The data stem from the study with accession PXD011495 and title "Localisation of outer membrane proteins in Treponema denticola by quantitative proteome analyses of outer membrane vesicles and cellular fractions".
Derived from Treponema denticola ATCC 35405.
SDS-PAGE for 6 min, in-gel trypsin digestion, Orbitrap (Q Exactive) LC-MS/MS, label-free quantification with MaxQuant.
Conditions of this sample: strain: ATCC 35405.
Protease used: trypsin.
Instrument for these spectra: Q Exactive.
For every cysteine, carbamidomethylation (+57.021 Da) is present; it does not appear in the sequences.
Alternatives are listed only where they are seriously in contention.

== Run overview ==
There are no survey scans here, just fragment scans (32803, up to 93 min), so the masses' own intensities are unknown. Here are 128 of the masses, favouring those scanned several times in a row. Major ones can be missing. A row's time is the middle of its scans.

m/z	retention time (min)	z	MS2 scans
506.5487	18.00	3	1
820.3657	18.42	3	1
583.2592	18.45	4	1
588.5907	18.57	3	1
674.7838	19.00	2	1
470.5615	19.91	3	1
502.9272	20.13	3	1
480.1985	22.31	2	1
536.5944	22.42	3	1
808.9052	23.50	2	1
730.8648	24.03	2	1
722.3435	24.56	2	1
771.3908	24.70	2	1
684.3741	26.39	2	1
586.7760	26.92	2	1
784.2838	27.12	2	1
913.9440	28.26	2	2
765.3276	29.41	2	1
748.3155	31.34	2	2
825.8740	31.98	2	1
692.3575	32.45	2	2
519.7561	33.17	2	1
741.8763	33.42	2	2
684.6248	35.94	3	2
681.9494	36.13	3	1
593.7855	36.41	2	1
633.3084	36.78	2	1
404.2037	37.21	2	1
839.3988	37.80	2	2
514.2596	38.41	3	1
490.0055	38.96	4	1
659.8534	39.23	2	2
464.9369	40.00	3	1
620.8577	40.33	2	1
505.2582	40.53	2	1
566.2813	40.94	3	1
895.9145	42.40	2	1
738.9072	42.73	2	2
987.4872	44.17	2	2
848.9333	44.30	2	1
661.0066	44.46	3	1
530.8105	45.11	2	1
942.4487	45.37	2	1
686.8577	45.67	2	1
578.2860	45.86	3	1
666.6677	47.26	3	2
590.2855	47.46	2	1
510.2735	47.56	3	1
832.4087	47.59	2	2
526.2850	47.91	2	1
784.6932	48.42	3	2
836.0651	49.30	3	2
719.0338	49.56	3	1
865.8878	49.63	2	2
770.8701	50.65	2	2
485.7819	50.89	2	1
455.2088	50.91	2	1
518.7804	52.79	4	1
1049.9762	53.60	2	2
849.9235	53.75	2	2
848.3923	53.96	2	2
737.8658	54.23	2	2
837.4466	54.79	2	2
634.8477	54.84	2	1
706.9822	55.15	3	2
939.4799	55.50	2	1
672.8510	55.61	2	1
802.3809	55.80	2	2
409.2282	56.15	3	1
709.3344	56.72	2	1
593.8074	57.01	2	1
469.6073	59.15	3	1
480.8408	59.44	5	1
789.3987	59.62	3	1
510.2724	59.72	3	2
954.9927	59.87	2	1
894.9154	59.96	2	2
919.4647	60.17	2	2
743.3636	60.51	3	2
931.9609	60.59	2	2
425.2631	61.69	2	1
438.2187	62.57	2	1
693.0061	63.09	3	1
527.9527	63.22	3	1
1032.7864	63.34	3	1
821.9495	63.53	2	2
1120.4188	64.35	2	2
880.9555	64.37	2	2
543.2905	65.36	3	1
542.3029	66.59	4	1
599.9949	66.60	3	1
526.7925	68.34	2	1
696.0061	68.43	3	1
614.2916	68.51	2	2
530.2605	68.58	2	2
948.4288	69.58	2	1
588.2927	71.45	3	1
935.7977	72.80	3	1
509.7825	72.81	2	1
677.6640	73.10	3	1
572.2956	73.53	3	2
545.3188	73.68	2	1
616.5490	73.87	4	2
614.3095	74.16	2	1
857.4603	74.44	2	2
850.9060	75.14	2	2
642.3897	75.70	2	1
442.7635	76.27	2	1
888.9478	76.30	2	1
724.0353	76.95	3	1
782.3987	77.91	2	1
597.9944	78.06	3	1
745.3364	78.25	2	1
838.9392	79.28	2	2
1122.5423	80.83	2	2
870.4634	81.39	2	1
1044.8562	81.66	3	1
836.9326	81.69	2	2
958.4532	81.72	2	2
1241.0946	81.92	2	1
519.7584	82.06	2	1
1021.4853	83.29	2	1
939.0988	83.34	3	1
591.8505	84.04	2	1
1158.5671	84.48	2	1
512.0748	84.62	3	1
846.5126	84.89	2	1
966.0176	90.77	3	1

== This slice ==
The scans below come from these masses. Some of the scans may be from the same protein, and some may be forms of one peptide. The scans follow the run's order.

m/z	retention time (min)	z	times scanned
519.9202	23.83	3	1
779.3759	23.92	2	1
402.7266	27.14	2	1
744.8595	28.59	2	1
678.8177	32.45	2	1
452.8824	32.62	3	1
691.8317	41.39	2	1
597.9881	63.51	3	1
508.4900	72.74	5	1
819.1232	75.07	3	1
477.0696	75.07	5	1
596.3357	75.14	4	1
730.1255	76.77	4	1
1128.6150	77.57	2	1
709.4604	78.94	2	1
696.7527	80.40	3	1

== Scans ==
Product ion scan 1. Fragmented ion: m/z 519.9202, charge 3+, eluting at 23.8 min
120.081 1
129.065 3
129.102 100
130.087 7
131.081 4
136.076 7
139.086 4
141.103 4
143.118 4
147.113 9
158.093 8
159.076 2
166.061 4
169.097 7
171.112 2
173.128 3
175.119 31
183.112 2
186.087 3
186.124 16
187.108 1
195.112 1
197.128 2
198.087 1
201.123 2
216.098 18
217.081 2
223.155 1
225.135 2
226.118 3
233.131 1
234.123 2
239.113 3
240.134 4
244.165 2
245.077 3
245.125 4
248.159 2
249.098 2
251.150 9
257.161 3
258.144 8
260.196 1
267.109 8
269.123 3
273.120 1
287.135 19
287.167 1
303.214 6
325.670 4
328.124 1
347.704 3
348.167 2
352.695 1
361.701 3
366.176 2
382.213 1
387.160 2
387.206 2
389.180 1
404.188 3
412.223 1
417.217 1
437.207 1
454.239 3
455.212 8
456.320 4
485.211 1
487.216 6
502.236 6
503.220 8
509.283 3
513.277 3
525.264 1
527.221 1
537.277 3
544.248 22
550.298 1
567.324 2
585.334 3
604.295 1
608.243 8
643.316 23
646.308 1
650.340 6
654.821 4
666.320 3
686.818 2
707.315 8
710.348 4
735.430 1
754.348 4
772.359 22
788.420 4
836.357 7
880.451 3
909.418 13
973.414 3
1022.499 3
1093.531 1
Labelled peaks: 175.119 [y1] | 404.188 [y3] | 608.243 [y5] | 707.315 [y6] | 836.357 [y7] | 973.414 [y8] | 487.216 [y8++] | 686.818 [y12++] | 186.124 [b2] | 287.167 [b3] | 585.334 [b6] | 361.701 [b7++] | 158.093 [y1-NH3] | 273.120 [y2-NH3] | 387.160 [y3-NH3] | 267.109 [y4-H2O++] | 544.248 [y5-CH4SO] | 643.316 [y6-CH4SO] | 772.359 [y7-CH4SO] | 909.418 [y8-CH4SO] | 455.212 [y8-CH4SO++] | 1022.499 [y9-CH4SO] | 1093.531 [y10-CH4SO] | 654.821 [y12-CH4SO++] | 169.097 [b2-NH3] | 454.239 [b5-H2O] | 567.324 [b6-H2O] | 352.695 [b7-H2O++] | 417.217 [b8-H2O++] | 269.123 [internal TNA-H2O] | 287.135 [internal TNA] | 348.167 [internal HEV-H2O] | 366.176 [internal HEV]
Ranked matches:
#1 GKTNALHEVGM[Oxidation]NDR (99%)

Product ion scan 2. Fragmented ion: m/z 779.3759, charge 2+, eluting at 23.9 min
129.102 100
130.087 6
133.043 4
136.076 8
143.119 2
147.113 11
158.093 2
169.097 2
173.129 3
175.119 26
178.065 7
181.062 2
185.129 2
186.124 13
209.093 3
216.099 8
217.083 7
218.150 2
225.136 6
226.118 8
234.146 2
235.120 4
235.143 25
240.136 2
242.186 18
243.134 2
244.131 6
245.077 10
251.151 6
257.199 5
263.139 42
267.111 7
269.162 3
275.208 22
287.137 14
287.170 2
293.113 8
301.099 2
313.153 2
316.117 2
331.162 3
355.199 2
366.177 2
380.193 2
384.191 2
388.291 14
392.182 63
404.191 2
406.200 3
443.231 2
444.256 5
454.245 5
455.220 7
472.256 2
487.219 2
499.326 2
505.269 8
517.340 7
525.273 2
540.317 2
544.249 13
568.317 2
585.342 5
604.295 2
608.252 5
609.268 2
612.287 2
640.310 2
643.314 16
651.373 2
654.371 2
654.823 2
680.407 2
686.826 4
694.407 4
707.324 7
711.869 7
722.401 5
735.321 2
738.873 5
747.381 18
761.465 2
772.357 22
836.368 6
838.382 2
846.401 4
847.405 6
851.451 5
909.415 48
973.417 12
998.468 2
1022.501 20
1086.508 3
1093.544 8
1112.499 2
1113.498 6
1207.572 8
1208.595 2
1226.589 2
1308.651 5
The same neutral mass as scan 1, at another charge and at about the same time. Shared peaks include scan 1's y1, y3, y5, y6, y7, y8, y8++ and y12++.
Labelled peaks: 175.119 [y1] | 404.191 [y3] | 608.252 [y5] | 707.324 [y6] | 836.368 [y7] | 973.417 [y8] | 487.219 [y8++] | 1086.508 [y9] | 686.826 [y12++] | 186.124 [b2] | 287.170 [b3] | 472.256 [b5] | 585.342 [b6] | 722.401 [b7] | 851.451 [b8] | 158.093 [y1-NH3] | 544.249 [y5-CH4SO] | 1093.544 [y10-CH4SO] | 654.823 [y12-CH4SO++] | 169.097 [b2-NH3] | 269.162 [b3-H2O] | 384.191 [b4-NH3] | 454.245 [b5-H2O] | 455.220 [b5-NH3] | 568.317 [b6-NH3] | 694.407 [a7] | 747.381 [p-CH4SO++]
Ranked matches:
#1 GKTNALHEVGM[Oxidation]NDR (98%)

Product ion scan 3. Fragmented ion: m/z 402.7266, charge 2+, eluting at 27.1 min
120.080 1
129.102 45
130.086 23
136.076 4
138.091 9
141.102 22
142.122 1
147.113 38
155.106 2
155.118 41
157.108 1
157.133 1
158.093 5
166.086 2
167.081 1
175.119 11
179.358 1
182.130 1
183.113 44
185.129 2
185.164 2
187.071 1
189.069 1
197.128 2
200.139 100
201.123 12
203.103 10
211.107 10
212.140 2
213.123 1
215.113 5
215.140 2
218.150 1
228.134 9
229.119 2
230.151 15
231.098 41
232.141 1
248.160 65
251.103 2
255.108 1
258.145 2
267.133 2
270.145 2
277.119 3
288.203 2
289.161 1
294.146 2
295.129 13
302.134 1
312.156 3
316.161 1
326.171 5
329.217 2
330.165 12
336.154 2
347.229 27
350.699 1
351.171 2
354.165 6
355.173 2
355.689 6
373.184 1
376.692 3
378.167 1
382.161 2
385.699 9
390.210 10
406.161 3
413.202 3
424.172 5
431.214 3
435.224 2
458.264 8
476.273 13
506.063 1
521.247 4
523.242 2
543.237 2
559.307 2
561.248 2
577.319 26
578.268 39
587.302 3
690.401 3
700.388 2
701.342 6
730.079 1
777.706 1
Labelled peaks: 147.113 [y1] | 248.160 [y2] | 347.229 [y3] | 476.273 [y4] | 577.319 [y5] | 289.161 [y5++] | 690.401 [y6] | 228.134 [b2] | 129.102 [y1-H2O] | 130.086 [y1-NH3] | 230.151 [y2-H2O] | 329.217 [y3-H2O] | 458.264 [y4-H2O] | 559.307 [y5-H2O] | 211.107 [b2-NH3] | 312.156 [b3-NH3] | 200.139 [a2] | 183.113 [internal VT-H2O] | 197.128 [internal LT-H2O] | 201.123 [internal VT] | 203.103 [internal TE-CO] | 215.140 [internal LT] | 229.119 [internal EV] | 231.098 [internal TE] | 330.165 [internal TEV] | 431.214 [internal TEVT]
Ranked matches:
#1 NLTEVTK (95%)

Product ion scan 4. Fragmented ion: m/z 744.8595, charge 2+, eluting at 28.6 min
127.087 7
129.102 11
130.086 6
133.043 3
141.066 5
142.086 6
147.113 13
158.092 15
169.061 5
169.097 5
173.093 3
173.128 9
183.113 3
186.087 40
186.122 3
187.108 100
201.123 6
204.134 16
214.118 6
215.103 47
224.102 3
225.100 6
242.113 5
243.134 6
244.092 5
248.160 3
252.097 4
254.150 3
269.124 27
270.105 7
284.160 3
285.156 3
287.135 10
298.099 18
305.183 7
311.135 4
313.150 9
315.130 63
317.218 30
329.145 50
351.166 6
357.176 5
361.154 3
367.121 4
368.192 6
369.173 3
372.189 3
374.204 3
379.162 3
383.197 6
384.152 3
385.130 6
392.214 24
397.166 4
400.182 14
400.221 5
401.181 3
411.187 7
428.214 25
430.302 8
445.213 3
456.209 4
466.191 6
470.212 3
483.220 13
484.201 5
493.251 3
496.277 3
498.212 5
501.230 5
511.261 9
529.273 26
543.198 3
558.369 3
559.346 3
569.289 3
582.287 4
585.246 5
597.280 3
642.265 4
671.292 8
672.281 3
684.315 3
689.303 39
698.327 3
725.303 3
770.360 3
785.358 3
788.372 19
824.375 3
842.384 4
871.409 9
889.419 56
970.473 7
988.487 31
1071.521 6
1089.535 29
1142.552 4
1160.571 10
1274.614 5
Labelled peaks: 147.113 [y1] | 248.160 [y2] | 305.183 [y3] | 392.214 [y4] | 529.273 [y5] | 689.303 [y6] | 788.372 [y7] | 889.419 [y8] | 445.213 [y8++] | 988.487 [y9] | 1089.535 [y10] | 1160.571 [y11] | 1274.614 [y12] | 215.103 [b2] | 329.145 [b3] | 400.182 [b4] | 501.230 [b5] | 129.102 [y1-H2O] | 130.086 [y1-NH3] | 374.204 [y4-H2O] | 511.261 [y5-H2O] | 671.292 [y6-H2O] | 672.281 [y6-NH3] | 770.360 [y7-H2O] | 871.409 [y8-H2O] | 970.473 [y9-H2O] | 1071.521 [y10-H2O] | 1142.552 [y11-H2O] | 311.135 [b3-H2O] | 483.220 [b5-H2O] | 484.201 [b5-NH3] | 582.287 [b6-H2O] | 684.315 [b7-NH3] | 187.108 [a2] | 372.189 [a4] | 158.092 [internal NA-CO] | 173.093 [internal AT] | 173.128 [internal TV-CO] | 183.113 [internal TV-H2O] | 186.087 [internal NA] | 186.122 [internal VN-CO] | 201.123 [internal TV] | 214.118 [internal VN] | 225.100 [internal HS] | 269.124 [internal NAT-H2O] | 285.156 [internal VNA] | 287.135 [internal NAT] | 298.099 [internal CH] | 361.154 [internal TVC] | 367.121 [internal CHS-H2O] | 385.130 [internal CHS] | 397.166 [internal VCH] | 498.212 [internal TVCH] | 133.043 [immonium C(cam)]
Ranked matches:
#1 DVNATVTVCHSGTK (99%)

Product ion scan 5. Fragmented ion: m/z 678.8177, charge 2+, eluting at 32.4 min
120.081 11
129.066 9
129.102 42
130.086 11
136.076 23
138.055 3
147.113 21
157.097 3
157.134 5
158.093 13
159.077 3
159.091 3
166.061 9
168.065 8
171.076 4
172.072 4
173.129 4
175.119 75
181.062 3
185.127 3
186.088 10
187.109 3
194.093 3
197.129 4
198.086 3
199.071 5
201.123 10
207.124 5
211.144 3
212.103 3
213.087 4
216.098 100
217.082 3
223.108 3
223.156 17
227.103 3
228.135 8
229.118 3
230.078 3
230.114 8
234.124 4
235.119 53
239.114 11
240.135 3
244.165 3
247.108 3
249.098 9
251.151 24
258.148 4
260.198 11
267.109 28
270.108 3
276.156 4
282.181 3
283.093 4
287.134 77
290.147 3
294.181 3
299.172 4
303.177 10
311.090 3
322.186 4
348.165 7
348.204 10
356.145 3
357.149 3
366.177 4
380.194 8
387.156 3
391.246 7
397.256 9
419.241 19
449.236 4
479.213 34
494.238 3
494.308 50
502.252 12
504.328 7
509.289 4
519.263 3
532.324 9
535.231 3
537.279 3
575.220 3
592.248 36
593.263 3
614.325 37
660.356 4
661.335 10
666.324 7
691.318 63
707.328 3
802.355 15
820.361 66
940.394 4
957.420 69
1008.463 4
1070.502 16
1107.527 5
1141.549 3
Labelled peaks: 175.119 [y1] | 290.147 [y2] | 535.231 [y4] | 592.248 [y5] | 691.318 [y6] | 820.361 [y7] | 957.420 [y8] | 479.213 [y8++] | 1070.502 [y9] | 1141.549 [y10] | 216.098 [b2] | 287.134 [b3] | 537.279 [b5] | 666.324 [b6] | 158.093 [y1-NH3] | 387.156 [y3-NH3] | 575.220 [y5-NH3] | 802.355 [y7-H2O] | 940.394 [y8-NH3] | 198.086 [b2-H2O] | 199.071 [b2-NH3] | 270.108 [b3-NH3] | 519.263 [b5-H2O] | 129.102 [internal VG-CO] | 157.097 [internal VG] | 157.134 [internal AL-CO] | 185.127 [internal AL] | 186.088 [internal NA] | 201.123 [internal EV-CO] | 223.156 [internal LH-CO] | 229.118 [internal EV] | 230.078 [internal ND] | 239.114 [internal HE-CO] | 249.098 [internal HE-H2O] | 251.151 [internal LH] | 267.109 [internal HE] | 299.172 [internal NAL] | 322.186 [internal ALH] | 348.165 [internal HEV-H2O] | 366.177 [internal HEV] | 380.194 [internal LHE]
Ranked matches:
#1 TNALHEVGMNDR (99%)

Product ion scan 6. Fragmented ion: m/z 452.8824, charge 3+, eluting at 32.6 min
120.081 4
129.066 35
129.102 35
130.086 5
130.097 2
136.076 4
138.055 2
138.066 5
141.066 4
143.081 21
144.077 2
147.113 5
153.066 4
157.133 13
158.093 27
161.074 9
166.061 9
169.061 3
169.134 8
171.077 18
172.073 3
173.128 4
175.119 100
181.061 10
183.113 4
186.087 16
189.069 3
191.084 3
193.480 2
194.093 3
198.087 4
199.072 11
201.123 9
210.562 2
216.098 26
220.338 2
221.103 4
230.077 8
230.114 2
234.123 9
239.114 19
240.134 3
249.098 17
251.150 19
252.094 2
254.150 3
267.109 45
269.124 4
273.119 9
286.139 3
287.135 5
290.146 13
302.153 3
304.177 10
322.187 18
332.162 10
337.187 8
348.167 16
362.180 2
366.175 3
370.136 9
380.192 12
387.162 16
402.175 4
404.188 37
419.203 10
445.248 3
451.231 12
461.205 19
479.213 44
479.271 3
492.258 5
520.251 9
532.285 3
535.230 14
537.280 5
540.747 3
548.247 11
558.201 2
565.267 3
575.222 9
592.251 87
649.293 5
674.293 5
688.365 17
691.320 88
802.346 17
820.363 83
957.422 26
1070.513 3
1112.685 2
Same neutral mass as scan 5, at another charge and at about the same time. Recurring here: that scan's y2, y4, y5, y6, y7, y8, y8++ and y9.
Labelled peaks: 175.119 [y1] | 290.146 [y2] | 404.188 [y3] | 535.230 [y4] | 592.251 [y5] | 691.320 [y6] | 820.363 [y7] | 957.422 [y8] | 479.213 [y8++] | 1070.513 [y9] | 419.203 [y11+++] | 216.098 [b2] | 287.135 [b3] | 537.280 [b5] | 158.093 [y1-NH3] | 273.119 [y2-NH3] | 387.162 [y3-NH3] | 575.222 [y5-NH3] | 674.293 [y6-NH3] | 802.346 [y7-H2O] | 402.175 [y7-NH3++] | 198.087 [b2-H2O] | 199.072 [b2-NH3] | 269.124 [b3-H2O] | 520.251 [b5-NH3] | 649.293 [b6-NH3] | 161.074 [internal GM-CO] | 186.087 [internal NA] | 189.069 [internal GM] | 230.077 [internal ND] | 239.114 [internal HE-CO] | 249.098 [internal HE-H2O] | 251.150 [internal LH] | 267.109 [internal HE] | 286.139 [internal EVG] | 322.187 [internal ALH] | 348.167 [internal HEV-H2O] | 362.180 [internal LHE-H2O] | 366.175 [internal HEV] | 380.192 [internal LHE] | 451.231 [internal ALHE]
Ranked matches:
#1 TNALHEVGMNDR (99%)

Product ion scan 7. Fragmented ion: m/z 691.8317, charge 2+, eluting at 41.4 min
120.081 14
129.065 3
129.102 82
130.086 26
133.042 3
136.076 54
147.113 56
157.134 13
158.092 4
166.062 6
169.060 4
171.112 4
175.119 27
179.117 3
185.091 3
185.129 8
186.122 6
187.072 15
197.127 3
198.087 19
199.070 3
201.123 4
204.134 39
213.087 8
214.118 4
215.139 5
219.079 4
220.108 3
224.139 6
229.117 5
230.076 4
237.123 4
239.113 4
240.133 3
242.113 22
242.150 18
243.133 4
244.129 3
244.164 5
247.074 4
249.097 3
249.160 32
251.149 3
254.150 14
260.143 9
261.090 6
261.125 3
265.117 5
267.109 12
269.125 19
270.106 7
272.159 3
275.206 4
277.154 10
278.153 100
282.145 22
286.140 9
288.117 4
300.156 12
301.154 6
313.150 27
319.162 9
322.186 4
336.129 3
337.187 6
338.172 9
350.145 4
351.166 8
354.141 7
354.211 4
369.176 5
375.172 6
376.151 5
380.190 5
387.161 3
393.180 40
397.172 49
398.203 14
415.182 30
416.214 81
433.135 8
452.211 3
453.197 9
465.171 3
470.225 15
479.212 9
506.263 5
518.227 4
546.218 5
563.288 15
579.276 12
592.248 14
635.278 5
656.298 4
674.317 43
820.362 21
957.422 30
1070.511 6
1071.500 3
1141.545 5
Against scan 6, this peptide measures about 26.02 Da heavier. Shared peaks include that scan's y1, y5, y7, y8, y8++ and y9. Moved by the same mass: scan 6's b2 to 242.113, b3 to 313.150.
Labelled peaks: 175.119 [y1] | 592.248 [y5] | 820.362 [y7] | 957.422 [y8] | 479.212 [y8++] | 1070.511 [y9] | 1141.545 [y10] | 242.113 [b2] | 313.150 [b3] | 563.288 [b5] | 158.092 [y1-NH3] | 387.161 [y3-NH3] | 674.317 [b6-H2O] | 214.118 [a2]
Ranked matches:
#1 [Delta:H(2)C(2)]-TNALHEVGMNDR (85%)
#2 something else (15%)

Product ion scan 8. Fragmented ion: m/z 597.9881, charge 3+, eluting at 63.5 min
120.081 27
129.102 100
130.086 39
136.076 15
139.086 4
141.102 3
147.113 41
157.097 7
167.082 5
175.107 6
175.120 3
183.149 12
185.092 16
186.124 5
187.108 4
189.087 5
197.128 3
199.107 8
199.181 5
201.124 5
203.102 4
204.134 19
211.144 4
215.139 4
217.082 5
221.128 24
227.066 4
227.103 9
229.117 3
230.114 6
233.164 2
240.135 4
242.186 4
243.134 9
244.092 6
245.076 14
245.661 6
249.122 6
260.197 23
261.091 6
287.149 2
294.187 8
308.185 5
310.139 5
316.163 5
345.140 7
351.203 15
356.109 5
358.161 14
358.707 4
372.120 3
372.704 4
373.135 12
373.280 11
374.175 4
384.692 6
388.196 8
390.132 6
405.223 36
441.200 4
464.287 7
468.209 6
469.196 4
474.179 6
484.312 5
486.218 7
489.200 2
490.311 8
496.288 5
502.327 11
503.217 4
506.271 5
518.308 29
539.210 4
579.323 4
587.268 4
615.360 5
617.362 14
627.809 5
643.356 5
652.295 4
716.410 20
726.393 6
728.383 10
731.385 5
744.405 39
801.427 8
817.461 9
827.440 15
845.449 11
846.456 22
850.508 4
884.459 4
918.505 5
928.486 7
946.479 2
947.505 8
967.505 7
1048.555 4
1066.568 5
Labelled peaks: 147.113 [y1] | 260.197 [y2] | 373.280 [y3] | 502.327 [y4] | 846.456 [y7] | 947.505 [y8] | 1048.555 [y9] | 249.122 [b2] | 405.223 [b3] | 518.308 [b4] | 615.360 [b5] | 308.185 [b5++] | 744.405 [b6] | 372.704 [b6++] | 845.449 [b7] | 129.102 [y1-H2O] | 130.086 [y1-NH3] | 242.186 [y2-H2O] | 484.312 [y4-H2O] | 728.383 [y6-NH3] | 388.196 [b3-NH3] | 726.393 [b6-H2O] | 827.440 [b7-H2O] | 928.486 [b8-H2O] | 221.128 [a2] | 490.311 [a4] | 716.410 [a6] | 817.461 [a7] | 175.107 [internal TT-CO] | 183.149 [internal LP-CO] | 185.092 [internal TT-H2O] | 199.107 [internal PE-CO] | 203.102 [internal TT] | 211.144 [internal LP] | 215.139 [internal EL-CO] | 217.082 [internal DE-CO] | 227.066 [internal DE-H2O] | 227.103 [internal PE] | 230.114 [internal TQ] | 243.134 [internal EL] | 244.092 [internal QD] | 245.076 [internal DE] | 345.140 [internal TQD] | 358.161 [internal DEL] | 373.135 [internal QDE] | 486.218 [internal QDEL] | 496.288 [internal RLPE] | 120.081 [immonium F]
Ranked matches:
#1 TFRLPETTTQDELLK (99%)

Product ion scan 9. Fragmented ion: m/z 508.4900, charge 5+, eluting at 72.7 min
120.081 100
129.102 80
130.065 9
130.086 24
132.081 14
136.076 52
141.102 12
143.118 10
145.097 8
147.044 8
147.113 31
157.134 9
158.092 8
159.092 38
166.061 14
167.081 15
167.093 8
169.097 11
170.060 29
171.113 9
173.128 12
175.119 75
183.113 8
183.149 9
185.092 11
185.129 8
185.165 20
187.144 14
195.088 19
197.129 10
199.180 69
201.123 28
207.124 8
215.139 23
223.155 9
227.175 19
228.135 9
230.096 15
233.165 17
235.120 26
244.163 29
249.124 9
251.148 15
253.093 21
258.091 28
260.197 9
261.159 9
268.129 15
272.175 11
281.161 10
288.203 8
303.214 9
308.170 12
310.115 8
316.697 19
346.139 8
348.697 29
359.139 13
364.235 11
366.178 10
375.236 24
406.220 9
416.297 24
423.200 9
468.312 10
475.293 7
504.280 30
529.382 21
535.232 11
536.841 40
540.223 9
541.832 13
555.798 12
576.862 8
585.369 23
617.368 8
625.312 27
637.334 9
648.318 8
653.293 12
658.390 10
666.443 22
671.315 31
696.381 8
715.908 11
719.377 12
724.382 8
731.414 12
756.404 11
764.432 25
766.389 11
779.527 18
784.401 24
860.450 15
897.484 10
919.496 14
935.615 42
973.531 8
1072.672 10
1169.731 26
Labelled peaks: 175.119 [y1] | 303.214 [y2] | 416.297 [y3] | 529.382 [y4] | 666.443 [y5] | 779.527 [y6] | 935.615 [y8] | 468.312 [y8++] | 1072.672 [y9] | 536.841 [y9++] | 1169.731 [y10] | 585.369 [y10++] | 715.908 [y12++] | 764.432 [y13++] | 227.175 [b2] | 897.484 [b8] | 158.092 [y1-NH3] | 724.382 [b13-H2O++] | 199.180 [a2] | 308.170 [internal LGH] | 310.115 [internal GHD] | 359.139 [internal PCT] | 364.235 [internal IHL] | 423.200 [internal LGHD] | 120.081 [immonium F]
Ranked matches:
#1 LLLGHDTFIPCTPHGVIHLLKR at M+1 (99%)

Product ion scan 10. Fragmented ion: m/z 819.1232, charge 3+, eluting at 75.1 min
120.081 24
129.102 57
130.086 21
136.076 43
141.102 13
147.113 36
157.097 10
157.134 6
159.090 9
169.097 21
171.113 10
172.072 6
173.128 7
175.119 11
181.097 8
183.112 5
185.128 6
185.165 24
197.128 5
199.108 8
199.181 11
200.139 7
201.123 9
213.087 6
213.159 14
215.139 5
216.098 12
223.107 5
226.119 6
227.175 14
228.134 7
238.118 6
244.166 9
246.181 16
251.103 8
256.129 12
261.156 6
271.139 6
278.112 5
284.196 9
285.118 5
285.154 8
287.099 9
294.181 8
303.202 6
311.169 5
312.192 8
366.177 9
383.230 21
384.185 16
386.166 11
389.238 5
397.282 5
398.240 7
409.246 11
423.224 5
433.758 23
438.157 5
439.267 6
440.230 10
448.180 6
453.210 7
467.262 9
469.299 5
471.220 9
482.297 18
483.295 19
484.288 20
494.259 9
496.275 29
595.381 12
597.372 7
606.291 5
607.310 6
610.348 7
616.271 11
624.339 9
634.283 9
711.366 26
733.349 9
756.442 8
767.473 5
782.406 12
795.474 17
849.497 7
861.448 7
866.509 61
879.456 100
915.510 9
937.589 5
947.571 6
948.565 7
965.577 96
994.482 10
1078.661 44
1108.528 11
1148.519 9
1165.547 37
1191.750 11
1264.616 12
Labelled peaks: 147.113 [y1] | 246.181 [y2] | 409.246 [y3] | 496.275 [y4] | 624.339 [y5] | 711.366 [y6] | 782.406 [y7] | 879.456 [y8] | 440.230 [y8++] | 994.482 [y9] | 1108.528 [y10] | 1165.547 [y11] | 1264.616 [y12] | 200.139 [b2] | 484.288 [b5] | 795.474 [b8] | 398.240 [b8++] | 866.509 [b9] | 433.758 [b9++] | 965.577 [b10] | 483.295 [b10++] | 1078.661 [b11] | 1191.750 [b12] | 129.102 [y1-H2O] | 130.086 [y1-NH3] | 607.310 [y5-NH3] | 861.448 [y8-H2O] | 1148.519 [y11-NH3] | 183.112 [b2-NH3] | 120.081 [b3-H2O++] | 467.262 [b5-NH3] | 389.238 [b8-H2O++] | 947.571 [b10-H2O] | 767.473 [a8] | 937.589 [a10] | 141.102 [internal PA-CO] | 157.097 [internal GV] | 157.134 [internal LA-CO] | 169.097 [internal PA] | 171.113 [internal AV] | 172.072 [internal GN] | 181.097 [internal PT-H2O] | 185.128 [internal LA] | 185.165 [internal VI-CO] | 197.128 [internal TL-H2O] | 199.108 [internal PT] | 199.181 [internal IL-CO] | 213.087 [internal DP] | 213.159 [internal VI] | 215.139 [internal TL] | 216.098 [internal SQ] | 223.107 [internal SY-CO] | 226.119 [internal QP] | 227.175 [internal IL] | 228.134 [internal VQ] | 238.118 [internal PAS-H2O] | 251.103 [internal SY] | 256.129 [internal PAS] | 271.139 [internal VGN] | 284.196 [internal LAV] | 285.154 [internal GVQ] | 287.099 [internal GND] | 294.181 [internal PTL-H2O] | 312.192 [internal PTL] | 383.230 [internal PTLA] | 384.185 [internal PASQ] | 386.166 [internal VGND] | 397.282 [internal LAVI] | 471.220 [internal PASQS] | 482.297 [internal PTLAV] | 595.381 [internal PTLAVI] | 634.283 [internal PASQSY] | 136.076 [immonium Y]
Ranked matches:
#1 AKGVQPTLAVILVGNDPASQSYVK (99%)

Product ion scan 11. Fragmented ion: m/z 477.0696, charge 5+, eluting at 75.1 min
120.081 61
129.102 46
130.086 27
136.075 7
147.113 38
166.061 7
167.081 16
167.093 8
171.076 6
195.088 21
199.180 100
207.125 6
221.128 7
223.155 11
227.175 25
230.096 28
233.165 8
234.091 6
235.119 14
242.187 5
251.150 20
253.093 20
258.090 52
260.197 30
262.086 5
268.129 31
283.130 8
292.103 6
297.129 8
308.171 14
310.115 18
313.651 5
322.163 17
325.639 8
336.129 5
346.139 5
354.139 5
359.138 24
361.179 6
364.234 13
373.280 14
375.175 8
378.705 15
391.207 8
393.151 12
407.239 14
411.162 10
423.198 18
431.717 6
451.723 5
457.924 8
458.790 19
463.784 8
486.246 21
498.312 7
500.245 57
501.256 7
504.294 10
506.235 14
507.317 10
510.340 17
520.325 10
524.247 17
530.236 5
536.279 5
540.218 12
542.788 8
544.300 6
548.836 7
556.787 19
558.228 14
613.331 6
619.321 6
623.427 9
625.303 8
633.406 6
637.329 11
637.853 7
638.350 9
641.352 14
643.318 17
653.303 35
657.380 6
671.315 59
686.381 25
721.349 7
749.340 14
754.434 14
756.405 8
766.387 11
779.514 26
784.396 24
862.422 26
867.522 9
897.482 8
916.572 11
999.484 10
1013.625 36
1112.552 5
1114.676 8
Labelled peaks: 147.113 [y1] | 260.197 [y2] | 373.280 [y3] | 510.340 [y4] | 623.427 [y5] | 779.514 [y7] | 916.572 [y8] | 458.790 [y8++] | 1013.625 [y9] | 507.317 [y9++] | 1114.676 [y10] | 637.853 [y11++] | 686.381 [y12++] | 457.924 [y12+++] | 227.175 [b2] | 897.482 [b8] | 129.102 [y1-H2O] | 130.086 [y1-NH3] | 242.187 [y2-H2O] | 548.836 [y10-H2O++] | 199.180 [a2] | 308.171 [internal LGH] | 310.115 [internal GHD] | 336.129 [internal HDT-H2O] | 354.139 [internal HDT] | 359.138 [internal PCT] | 364.234 [internal IHL] | 391.207 [internal PHGV] | 407.239 [internal HGVI] | 411.162 [internal GHDT] | 423.198 [internal LGHD] | 504.294 [internal PHGVI] | 641.352 [internal PHGVIH] | 120.081 [immonium F] | 638.350 [y11++ isotope]
Ranked matches:
#1 LLLGHDTFIPCTPHGVIHLLK (99%)

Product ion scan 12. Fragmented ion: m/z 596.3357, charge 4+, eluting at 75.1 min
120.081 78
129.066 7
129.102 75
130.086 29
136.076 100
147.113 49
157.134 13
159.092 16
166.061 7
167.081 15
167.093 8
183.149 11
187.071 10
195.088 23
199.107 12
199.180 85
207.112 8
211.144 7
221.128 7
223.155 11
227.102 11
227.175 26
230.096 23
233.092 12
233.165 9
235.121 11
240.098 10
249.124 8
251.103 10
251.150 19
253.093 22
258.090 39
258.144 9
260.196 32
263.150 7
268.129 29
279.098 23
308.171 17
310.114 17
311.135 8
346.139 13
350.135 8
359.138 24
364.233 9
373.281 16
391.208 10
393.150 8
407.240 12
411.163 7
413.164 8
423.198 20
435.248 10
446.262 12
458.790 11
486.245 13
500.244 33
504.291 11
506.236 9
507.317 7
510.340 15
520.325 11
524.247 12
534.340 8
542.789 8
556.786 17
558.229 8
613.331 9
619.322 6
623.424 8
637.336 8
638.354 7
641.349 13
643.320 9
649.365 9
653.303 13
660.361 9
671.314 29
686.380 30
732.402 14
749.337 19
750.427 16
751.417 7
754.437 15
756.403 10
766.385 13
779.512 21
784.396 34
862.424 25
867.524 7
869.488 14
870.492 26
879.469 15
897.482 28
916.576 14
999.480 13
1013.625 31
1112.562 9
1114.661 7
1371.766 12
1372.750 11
Labelled peaks: 147.113 [y1] | 260.196 [y2] | 373.281 [y3] | 510.340 [y4] | 623.424 [y5] | 779.512 [y7] | 916.576 [y8] | 458.790 [y8++] | 1013.625 [y9] | 507.317 [y9++] | 1371.766 [y12] | 686.380 [y12++] | 227.175 [b2] | 534.340 [b5] | 649.365 [b6] | 897.482 [b8] | 129.102 [y1-H2O] | 130.086 [y1-NH3] | 732.402 [b7-H2O] | 879.469 [b8-H2O] | 199.180 [a2] | 869.488 [a8] | 308.171 [internal LGH] | 310.114 [internal GHD] | 359.138 [internal PCT] | 364.233 [internal IHL] | 391.208 [internal PHGV] | 407.240 [internal HGVI] | 411.163 [internal GHDT] | 423.198 [internal LGHD] | 504.291 [internal PHGVI] | 641.349 [internal PHGVIH] | 120.081 [immonium F] | 870.492 [a8 isotope]
Ranked matches:
#1 LLLGHDTFIPCTPHGVIHLLK at M+1 (99%)

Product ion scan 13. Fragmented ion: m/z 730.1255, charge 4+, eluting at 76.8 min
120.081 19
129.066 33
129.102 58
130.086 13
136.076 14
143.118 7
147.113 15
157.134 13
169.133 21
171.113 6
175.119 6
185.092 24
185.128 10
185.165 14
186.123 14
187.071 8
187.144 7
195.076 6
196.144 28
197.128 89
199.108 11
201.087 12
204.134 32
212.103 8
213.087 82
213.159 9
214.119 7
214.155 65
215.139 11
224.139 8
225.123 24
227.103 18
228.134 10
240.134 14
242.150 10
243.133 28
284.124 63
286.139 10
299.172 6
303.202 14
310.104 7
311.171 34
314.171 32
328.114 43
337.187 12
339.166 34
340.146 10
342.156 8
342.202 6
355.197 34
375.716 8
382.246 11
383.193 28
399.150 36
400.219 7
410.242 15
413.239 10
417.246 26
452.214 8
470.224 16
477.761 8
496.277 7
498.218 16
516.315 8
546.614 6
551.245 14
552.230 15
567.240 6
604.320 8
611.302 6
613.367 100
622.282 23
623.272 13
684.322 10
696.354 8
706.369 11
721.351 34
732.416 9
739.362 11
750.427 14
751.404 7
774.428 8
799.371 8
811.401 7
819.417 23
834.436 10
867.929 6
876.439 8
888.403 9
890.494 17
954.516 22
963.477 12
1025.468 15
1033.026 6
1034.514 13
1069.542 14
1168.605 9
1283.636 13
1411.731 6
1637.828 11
Labelled peaks: 147.113 [y1] | 204.134 [y2] | 303.202 [y3] | 417.246 [y4] | 516.315 [y5] | 613.367 [y6] | 750.427 [y7] | 375.716 [y7++] | 954.516 [y9] | 477.761 [y9++] | 1069.542 [y10] | 1168.605 [y11] | 1283.636 [y12] | 1411.731 [y13] | 706.369 [y13++] | 1637.828 [y15] | 819.417 [y15++] | 546.614 [y15+++] | 876.439 [y16++] | 1033.026 [y19++] | 242.150 [b2] | 739.362 [b7] | 129.102 [y1-H2O] | 130.086 [y1-NH3] | 186.123 [y2-H2O] | 400.219 [y4-NH3] | 867.929 [y16-NH3++] | 224.139 [b2-H2O] | 225.123 [b2-NH3] | 339.166 [b3-H2O] | 340.146 [b3-NH3] | 551.245 [b5-H2O] | 552.230 [b5-NH3] | 622.282 [b6-H2O] | 623.272 [b6-NH3] | 721.351 [b7-H2O] | 834.436 [b8-H2O] | 963.477 [b9-H2O] | 1034.514 [b10-H2O] | 214.155 [a2] | 284.124 [internal PDA] | 286.139 [internal DAV] | 299.172 [internal AIN] | 311.171 [internal PVN] | 314.171 [internal IEA] | 328.114 [internal DPD] | 337.187 [internal PEK-H2O] | 342.156 [internal GFH] | 342.202 [internal VIE] | 355.197 [internal PEK] | 383.193 [internal PDAV] | 399.150 [internal DPDA] | 410.242 [internal PVNV] | 413.239 [internal AVIE] | 470.224 [internal PEKD] | 496.277 [internal PDAVI] | 684.322 [internal PEKDVD] | 120.081 [immonium F]
Ranked matches:
#1 QIDPDAVIEAINPEKDVDGFHPVNVGK at M+1 (99%)

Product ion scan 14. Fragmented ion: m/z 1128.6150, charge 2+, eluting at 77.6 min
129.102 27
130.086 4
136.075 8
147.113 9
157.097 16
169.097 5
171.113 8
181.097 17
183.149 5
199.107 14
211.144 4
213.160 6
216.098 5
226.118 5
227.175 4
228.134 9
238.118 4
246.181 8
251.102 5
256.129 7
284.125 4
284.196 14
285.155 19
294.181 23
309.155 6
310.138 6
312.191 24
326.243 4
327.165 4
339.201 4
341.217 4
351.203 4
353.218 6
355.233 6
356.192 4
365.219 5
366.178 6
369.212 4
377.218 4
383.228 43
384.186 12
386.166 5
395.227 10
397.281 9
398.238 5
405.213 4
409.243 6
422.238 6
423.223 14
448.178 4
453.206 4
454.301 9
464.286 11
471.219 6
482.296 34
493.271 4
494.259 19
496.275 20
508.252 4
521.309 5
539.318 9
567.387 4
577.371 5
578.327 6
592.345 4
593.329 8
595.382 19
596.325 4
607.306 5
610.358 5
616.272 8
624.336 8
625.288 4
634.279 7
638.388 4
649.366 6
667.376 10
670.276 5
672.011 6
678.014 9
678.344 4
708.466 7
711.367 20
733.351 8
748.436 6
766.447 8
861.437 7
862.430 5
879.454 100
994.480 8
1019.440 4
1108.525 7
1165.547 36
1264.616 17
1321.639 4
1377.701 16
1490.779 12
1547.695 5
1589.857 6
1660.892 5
Compared with scan 10, the neutral mass is about 199.13 Da lighter. Recurring here: that scan's y4, y5, y6, y8, y9, y10, y11 and y12. Moved by the same mass: that scan's b5 to 285.155 (b3 here), b9 to 667.376 (b7 here), b10 to 766.447 (b8 here).
Labelled peaks: 147.113 [y1] | 246.181 [y2] | 409.243 [y3] | 496.275 [y4] | 624.336 [y5] | 711.367 [y6] | 879.454 [y8] | 994.480 [y9] | 1108.525 [y10] | 1165.547 [y11] | 1264.616 [y12] | 1377.701 [y13] | 1490.779 [y14] | 1589.857 [y15] | 1660.892 [y16] | 157.097 [b2] | 285.155 [b3] | 667.376 [b7] | 766.447 [b8] | 130.086 [y1-NH3] | 607.306 [y5-NH3] | 862.430 [y8-NH3] | 578.327 [b6-H2O] | 649.366 [b7-H2O] | 748.436 [b8-H2O] | 129.102 [a2] | 169.097 [internal PA] | 171.113 [internal AV] | 181.097 [internal PT-H2O] | 199.107 [internal PT] | 213.160 [internal VI] | 216.098 [internal SQ] | 226.118 [internal QP] | 227.175 [internal IL] | 228.134 [internal VQ] | 238.118 [internal PAS-H2O] | 251.102 [internal SY] | 256.129 [internal PAS] | 284.125 [internal DPA] | 284.196 [internal LAV] | 294.181 [internal PTL-H2O] | 309.155 [internal QPT-H2O] | 312.191 [internal PTL] | 326.243 [internal VIL] | 327.165 [internal QPT] | 383.228 [internal PTLA] | 384.186 [internal PASQ] | 386.166 [internal VGND] | 397.281 [internal LAVI] | 471.219 [internal PASQS] | 482.296 [internal PTLAV] | 595.382 [internal PTLAVI] | 634.279 [internal PASQSY] | 136.075 [immonium Y]
Ranked matches:
#1 GVQPTLAVILVGNDPASQSYVK (99%)

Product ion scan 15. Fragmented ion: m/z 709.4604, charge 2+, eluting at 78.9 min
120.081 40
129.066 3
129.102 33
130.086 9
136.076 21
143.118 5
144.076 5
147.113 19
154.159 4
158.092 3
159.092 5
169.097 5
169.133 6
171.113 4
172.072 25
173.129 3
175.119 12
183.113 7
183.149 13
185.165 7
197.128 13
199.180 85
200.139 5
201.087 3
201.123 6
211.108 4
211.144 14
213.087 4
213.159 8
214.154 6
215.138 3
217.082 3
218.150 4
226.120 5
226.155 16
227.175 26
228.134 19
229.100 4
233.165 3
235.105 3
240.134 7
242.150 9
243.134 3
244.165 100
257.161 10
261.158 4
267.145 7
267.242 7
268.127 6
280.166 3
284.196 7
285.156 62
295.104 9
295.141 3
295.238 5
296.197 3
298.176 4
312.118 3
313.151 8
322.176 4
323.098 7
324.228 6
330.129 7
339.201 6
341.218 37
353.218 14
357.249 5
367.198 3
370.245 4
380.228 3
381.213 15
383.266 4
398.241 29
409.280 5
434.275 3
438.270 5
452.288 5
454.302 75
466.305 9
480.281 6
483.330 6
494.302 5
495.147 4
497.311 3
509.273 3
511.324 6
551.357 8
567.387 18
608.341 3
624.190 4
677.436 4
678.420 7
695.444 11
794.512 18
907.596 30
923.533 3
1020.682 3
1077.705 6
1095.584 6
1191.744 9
Labelled peaks: 147.113 [y1] | 244.165 [y2] | 357.249 [y3] | 454.302 [y4] | 567.387 [y5] | 695.444 [y6] | 794.512 [y7] | 907.596 [y8] | 1020.682 [y9] | 1077.705 [y10] | 1191.744 [y11] | 227.175 [b2] | 341.218 [b3] | 398.241 [b4] | 511.324 [b5] | 129.102 [y1-H2O] | 130.086 [y1-NH3] | 226.155 [y2-H2O] | 678.420 [y6-NH3] | 380.228 [b4-H2O] | 381.213 [b4-NH3] | 494.302 [b5-NH3] | 199.180 [a2] | 370.245 [a4] | 483.330 [a5] | 143.118 [internal GI-CO] | 144.076 [internal NG-CO] | 171.113 [internal GI] | 172.072 [internal NG] | 183.149 [internal LP-CO] | 185.165 [internal LV-CO] | 200.139 [internal IN-CO] | 211.144 [internal LP] | 213.159 [internal LV] | 214.154 [internal QL-CO] | 228.134 [internal IN] | 242.150 [internal QL] | 284.196 [internal GIL] | 285.156 [internal ING] | 324.228 [internal LPL] | 339.201 [internal QLP] | 383.266 [internal GILV] | 438.270 [internal VQLP] | 452.288 [internal QLPL]
Ranked matches:
#1 LINGILVQLPLPK (99%)

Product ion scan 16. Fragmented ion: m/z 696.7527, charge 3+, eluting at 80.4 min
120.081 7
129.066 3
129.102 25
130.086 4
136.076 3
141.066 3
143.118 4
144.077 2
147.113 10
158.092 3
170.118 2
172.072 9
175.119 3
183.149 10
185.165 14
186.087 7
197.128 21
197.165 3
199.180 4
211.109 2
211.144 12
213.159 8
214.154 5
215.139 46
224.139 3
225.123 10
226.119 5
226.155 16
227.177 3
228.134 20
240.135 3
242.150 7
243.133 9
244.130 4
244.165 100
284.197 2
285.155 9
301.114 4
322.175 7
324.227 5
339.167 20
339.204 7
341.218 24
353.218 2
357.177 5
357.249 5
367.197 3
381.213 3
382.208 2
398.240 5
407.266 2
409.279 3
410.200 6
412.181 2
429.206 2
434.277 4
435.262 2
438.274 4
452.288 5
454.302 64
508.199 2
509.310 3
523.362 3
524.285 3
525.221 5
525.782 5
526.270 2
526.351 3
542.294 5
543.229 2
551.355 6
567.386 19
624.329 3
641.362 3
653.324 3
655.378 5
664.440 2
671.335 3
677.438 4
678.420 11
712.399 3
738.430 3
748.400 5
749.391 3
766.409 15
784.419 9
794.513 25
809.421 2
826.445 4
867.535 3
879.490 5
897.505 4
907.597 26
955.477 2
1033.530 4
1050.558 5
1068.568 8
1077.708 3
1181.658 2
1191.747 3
Relative to scan 15, the neutral mass is about 670.33 Da heavier. Shared peaks include that scan's y2, y3, y4, y5, y7, y8, y10 and y11. Moved by the same mass: scan 15's b2 to 897.505 (b8 here), b4 to 1068.568 (b10 here), b5 to 1181.658 (b11 here).
Labelled peaks: 147.113 [y1] | 244.165 [y2] | 357.249 [y3] | 454.302 [y4] | 567.386 [y5] | 284.197 [y5++] | 794.513 [y7] | 907.597 [y8] | 1077.708 [y10] | 1191.747 [y11] | 243.133 [b2] | 357.177 [b3] | 671.335 [b6] | 784.419 [b7] | 897.505 [b8] | 1068.568 [b10] | 1181.658 [b11] | 129.102 [y1-H2O] | 130.086 [y1-NH3] | 226.155 [y2-H2O] | 678.420 [y6-NH3] | 225.123 [b2-H2O] | 339.167 [b3-H2O] | 410.200 [b4-H2O] | 653.324 [b6-H2O] | 766.409 [b7-H2O] | 879.490 [b8-H2O] | 1050.558 [b10-H2O] | 525.782 [b10-H2O++] | 526.270 [b10-NH3++] | 215.139 [a2] | 144.077 [internal NG-CO] | 158.092 [internal NA-CO] | 172.072 [internal NG] | 183.149 [internal LP-CO] | 185.165 [internal LV-CO] | 186.087 [internal NA] | 199.180 [internal LI-CO] | 211.144 [internal LP] | 213.159 [internal LV] | 214.154 [internal QL-CO] | 227.177 [internal LI] | 228.134 [internal LN] | 242.150 [internal QL] | 244.130 [internal DK] | 285.155 [internal ING] | 301.114 [internal NAD] | 324.227 [internal LPL] | 339.204 [internal QLP] | 341.218 [internal LIN] | 398.240 [internal LING] | 429.206 [internal NADK] | 438.274 [internal VQLP] | 452.288 [internal QLPL]
Ranked matches:
#1 ELNADKLINGILVQLPLPK (99%)

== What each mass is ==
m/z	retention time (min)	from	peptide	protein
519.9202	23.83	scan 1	GKTNALHEVGM[Oxidation]NDR	folD
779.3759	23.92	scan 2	GKTNALHEVGM[Oxidation]NDR	folD
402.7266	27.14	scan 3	NLTEVTK	folD
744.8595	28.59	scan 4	DVNATVTVCHSGTK	folD
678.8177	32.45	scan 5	TNALHEVGMNDR	folD
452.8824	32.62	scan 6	TNALHEVGMNDR	folD
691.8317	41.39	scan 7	[Delta:H(2)C(2)]-TNALHEVGMNDR	folD
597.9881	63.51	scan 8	TFRLPETTTQDELLK	folD
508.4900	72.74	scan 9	LLLGHDTFIPCTPHGVIHLLKR at M+1	folD
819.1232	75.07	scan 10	AKGVQPTLAVILVGNDPASQSYVK	folD
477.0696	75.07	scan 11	LLLGHDTFIPCTPHGVIHLLK	folD
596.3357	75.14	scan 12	LLLGHDTFIPCTPHGVIHLLK at M+1	folD
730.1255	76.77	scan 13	QIDPDAVIEAINPEKDVDGFHPVNVGK at M+1	folD
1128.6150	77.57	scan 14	GVQPTLAVILVGNDPASQSYVK	folD
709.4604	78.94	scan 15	LINGILVQLPLPK	folD
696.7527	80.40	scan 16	ELNADKLINGILVQLPLPK	folD

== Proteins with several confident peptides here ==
- Scans 1, 2, 3, 4, 5, 6, 7, 8, 9, 10, 11, 12, 13, 14, 15 and 16: 12 peptides of Bifunctional protein FolD (folD, Q73RS2). These scans cover residues 28-80, 84-151 and 182-202 of its 293 residues.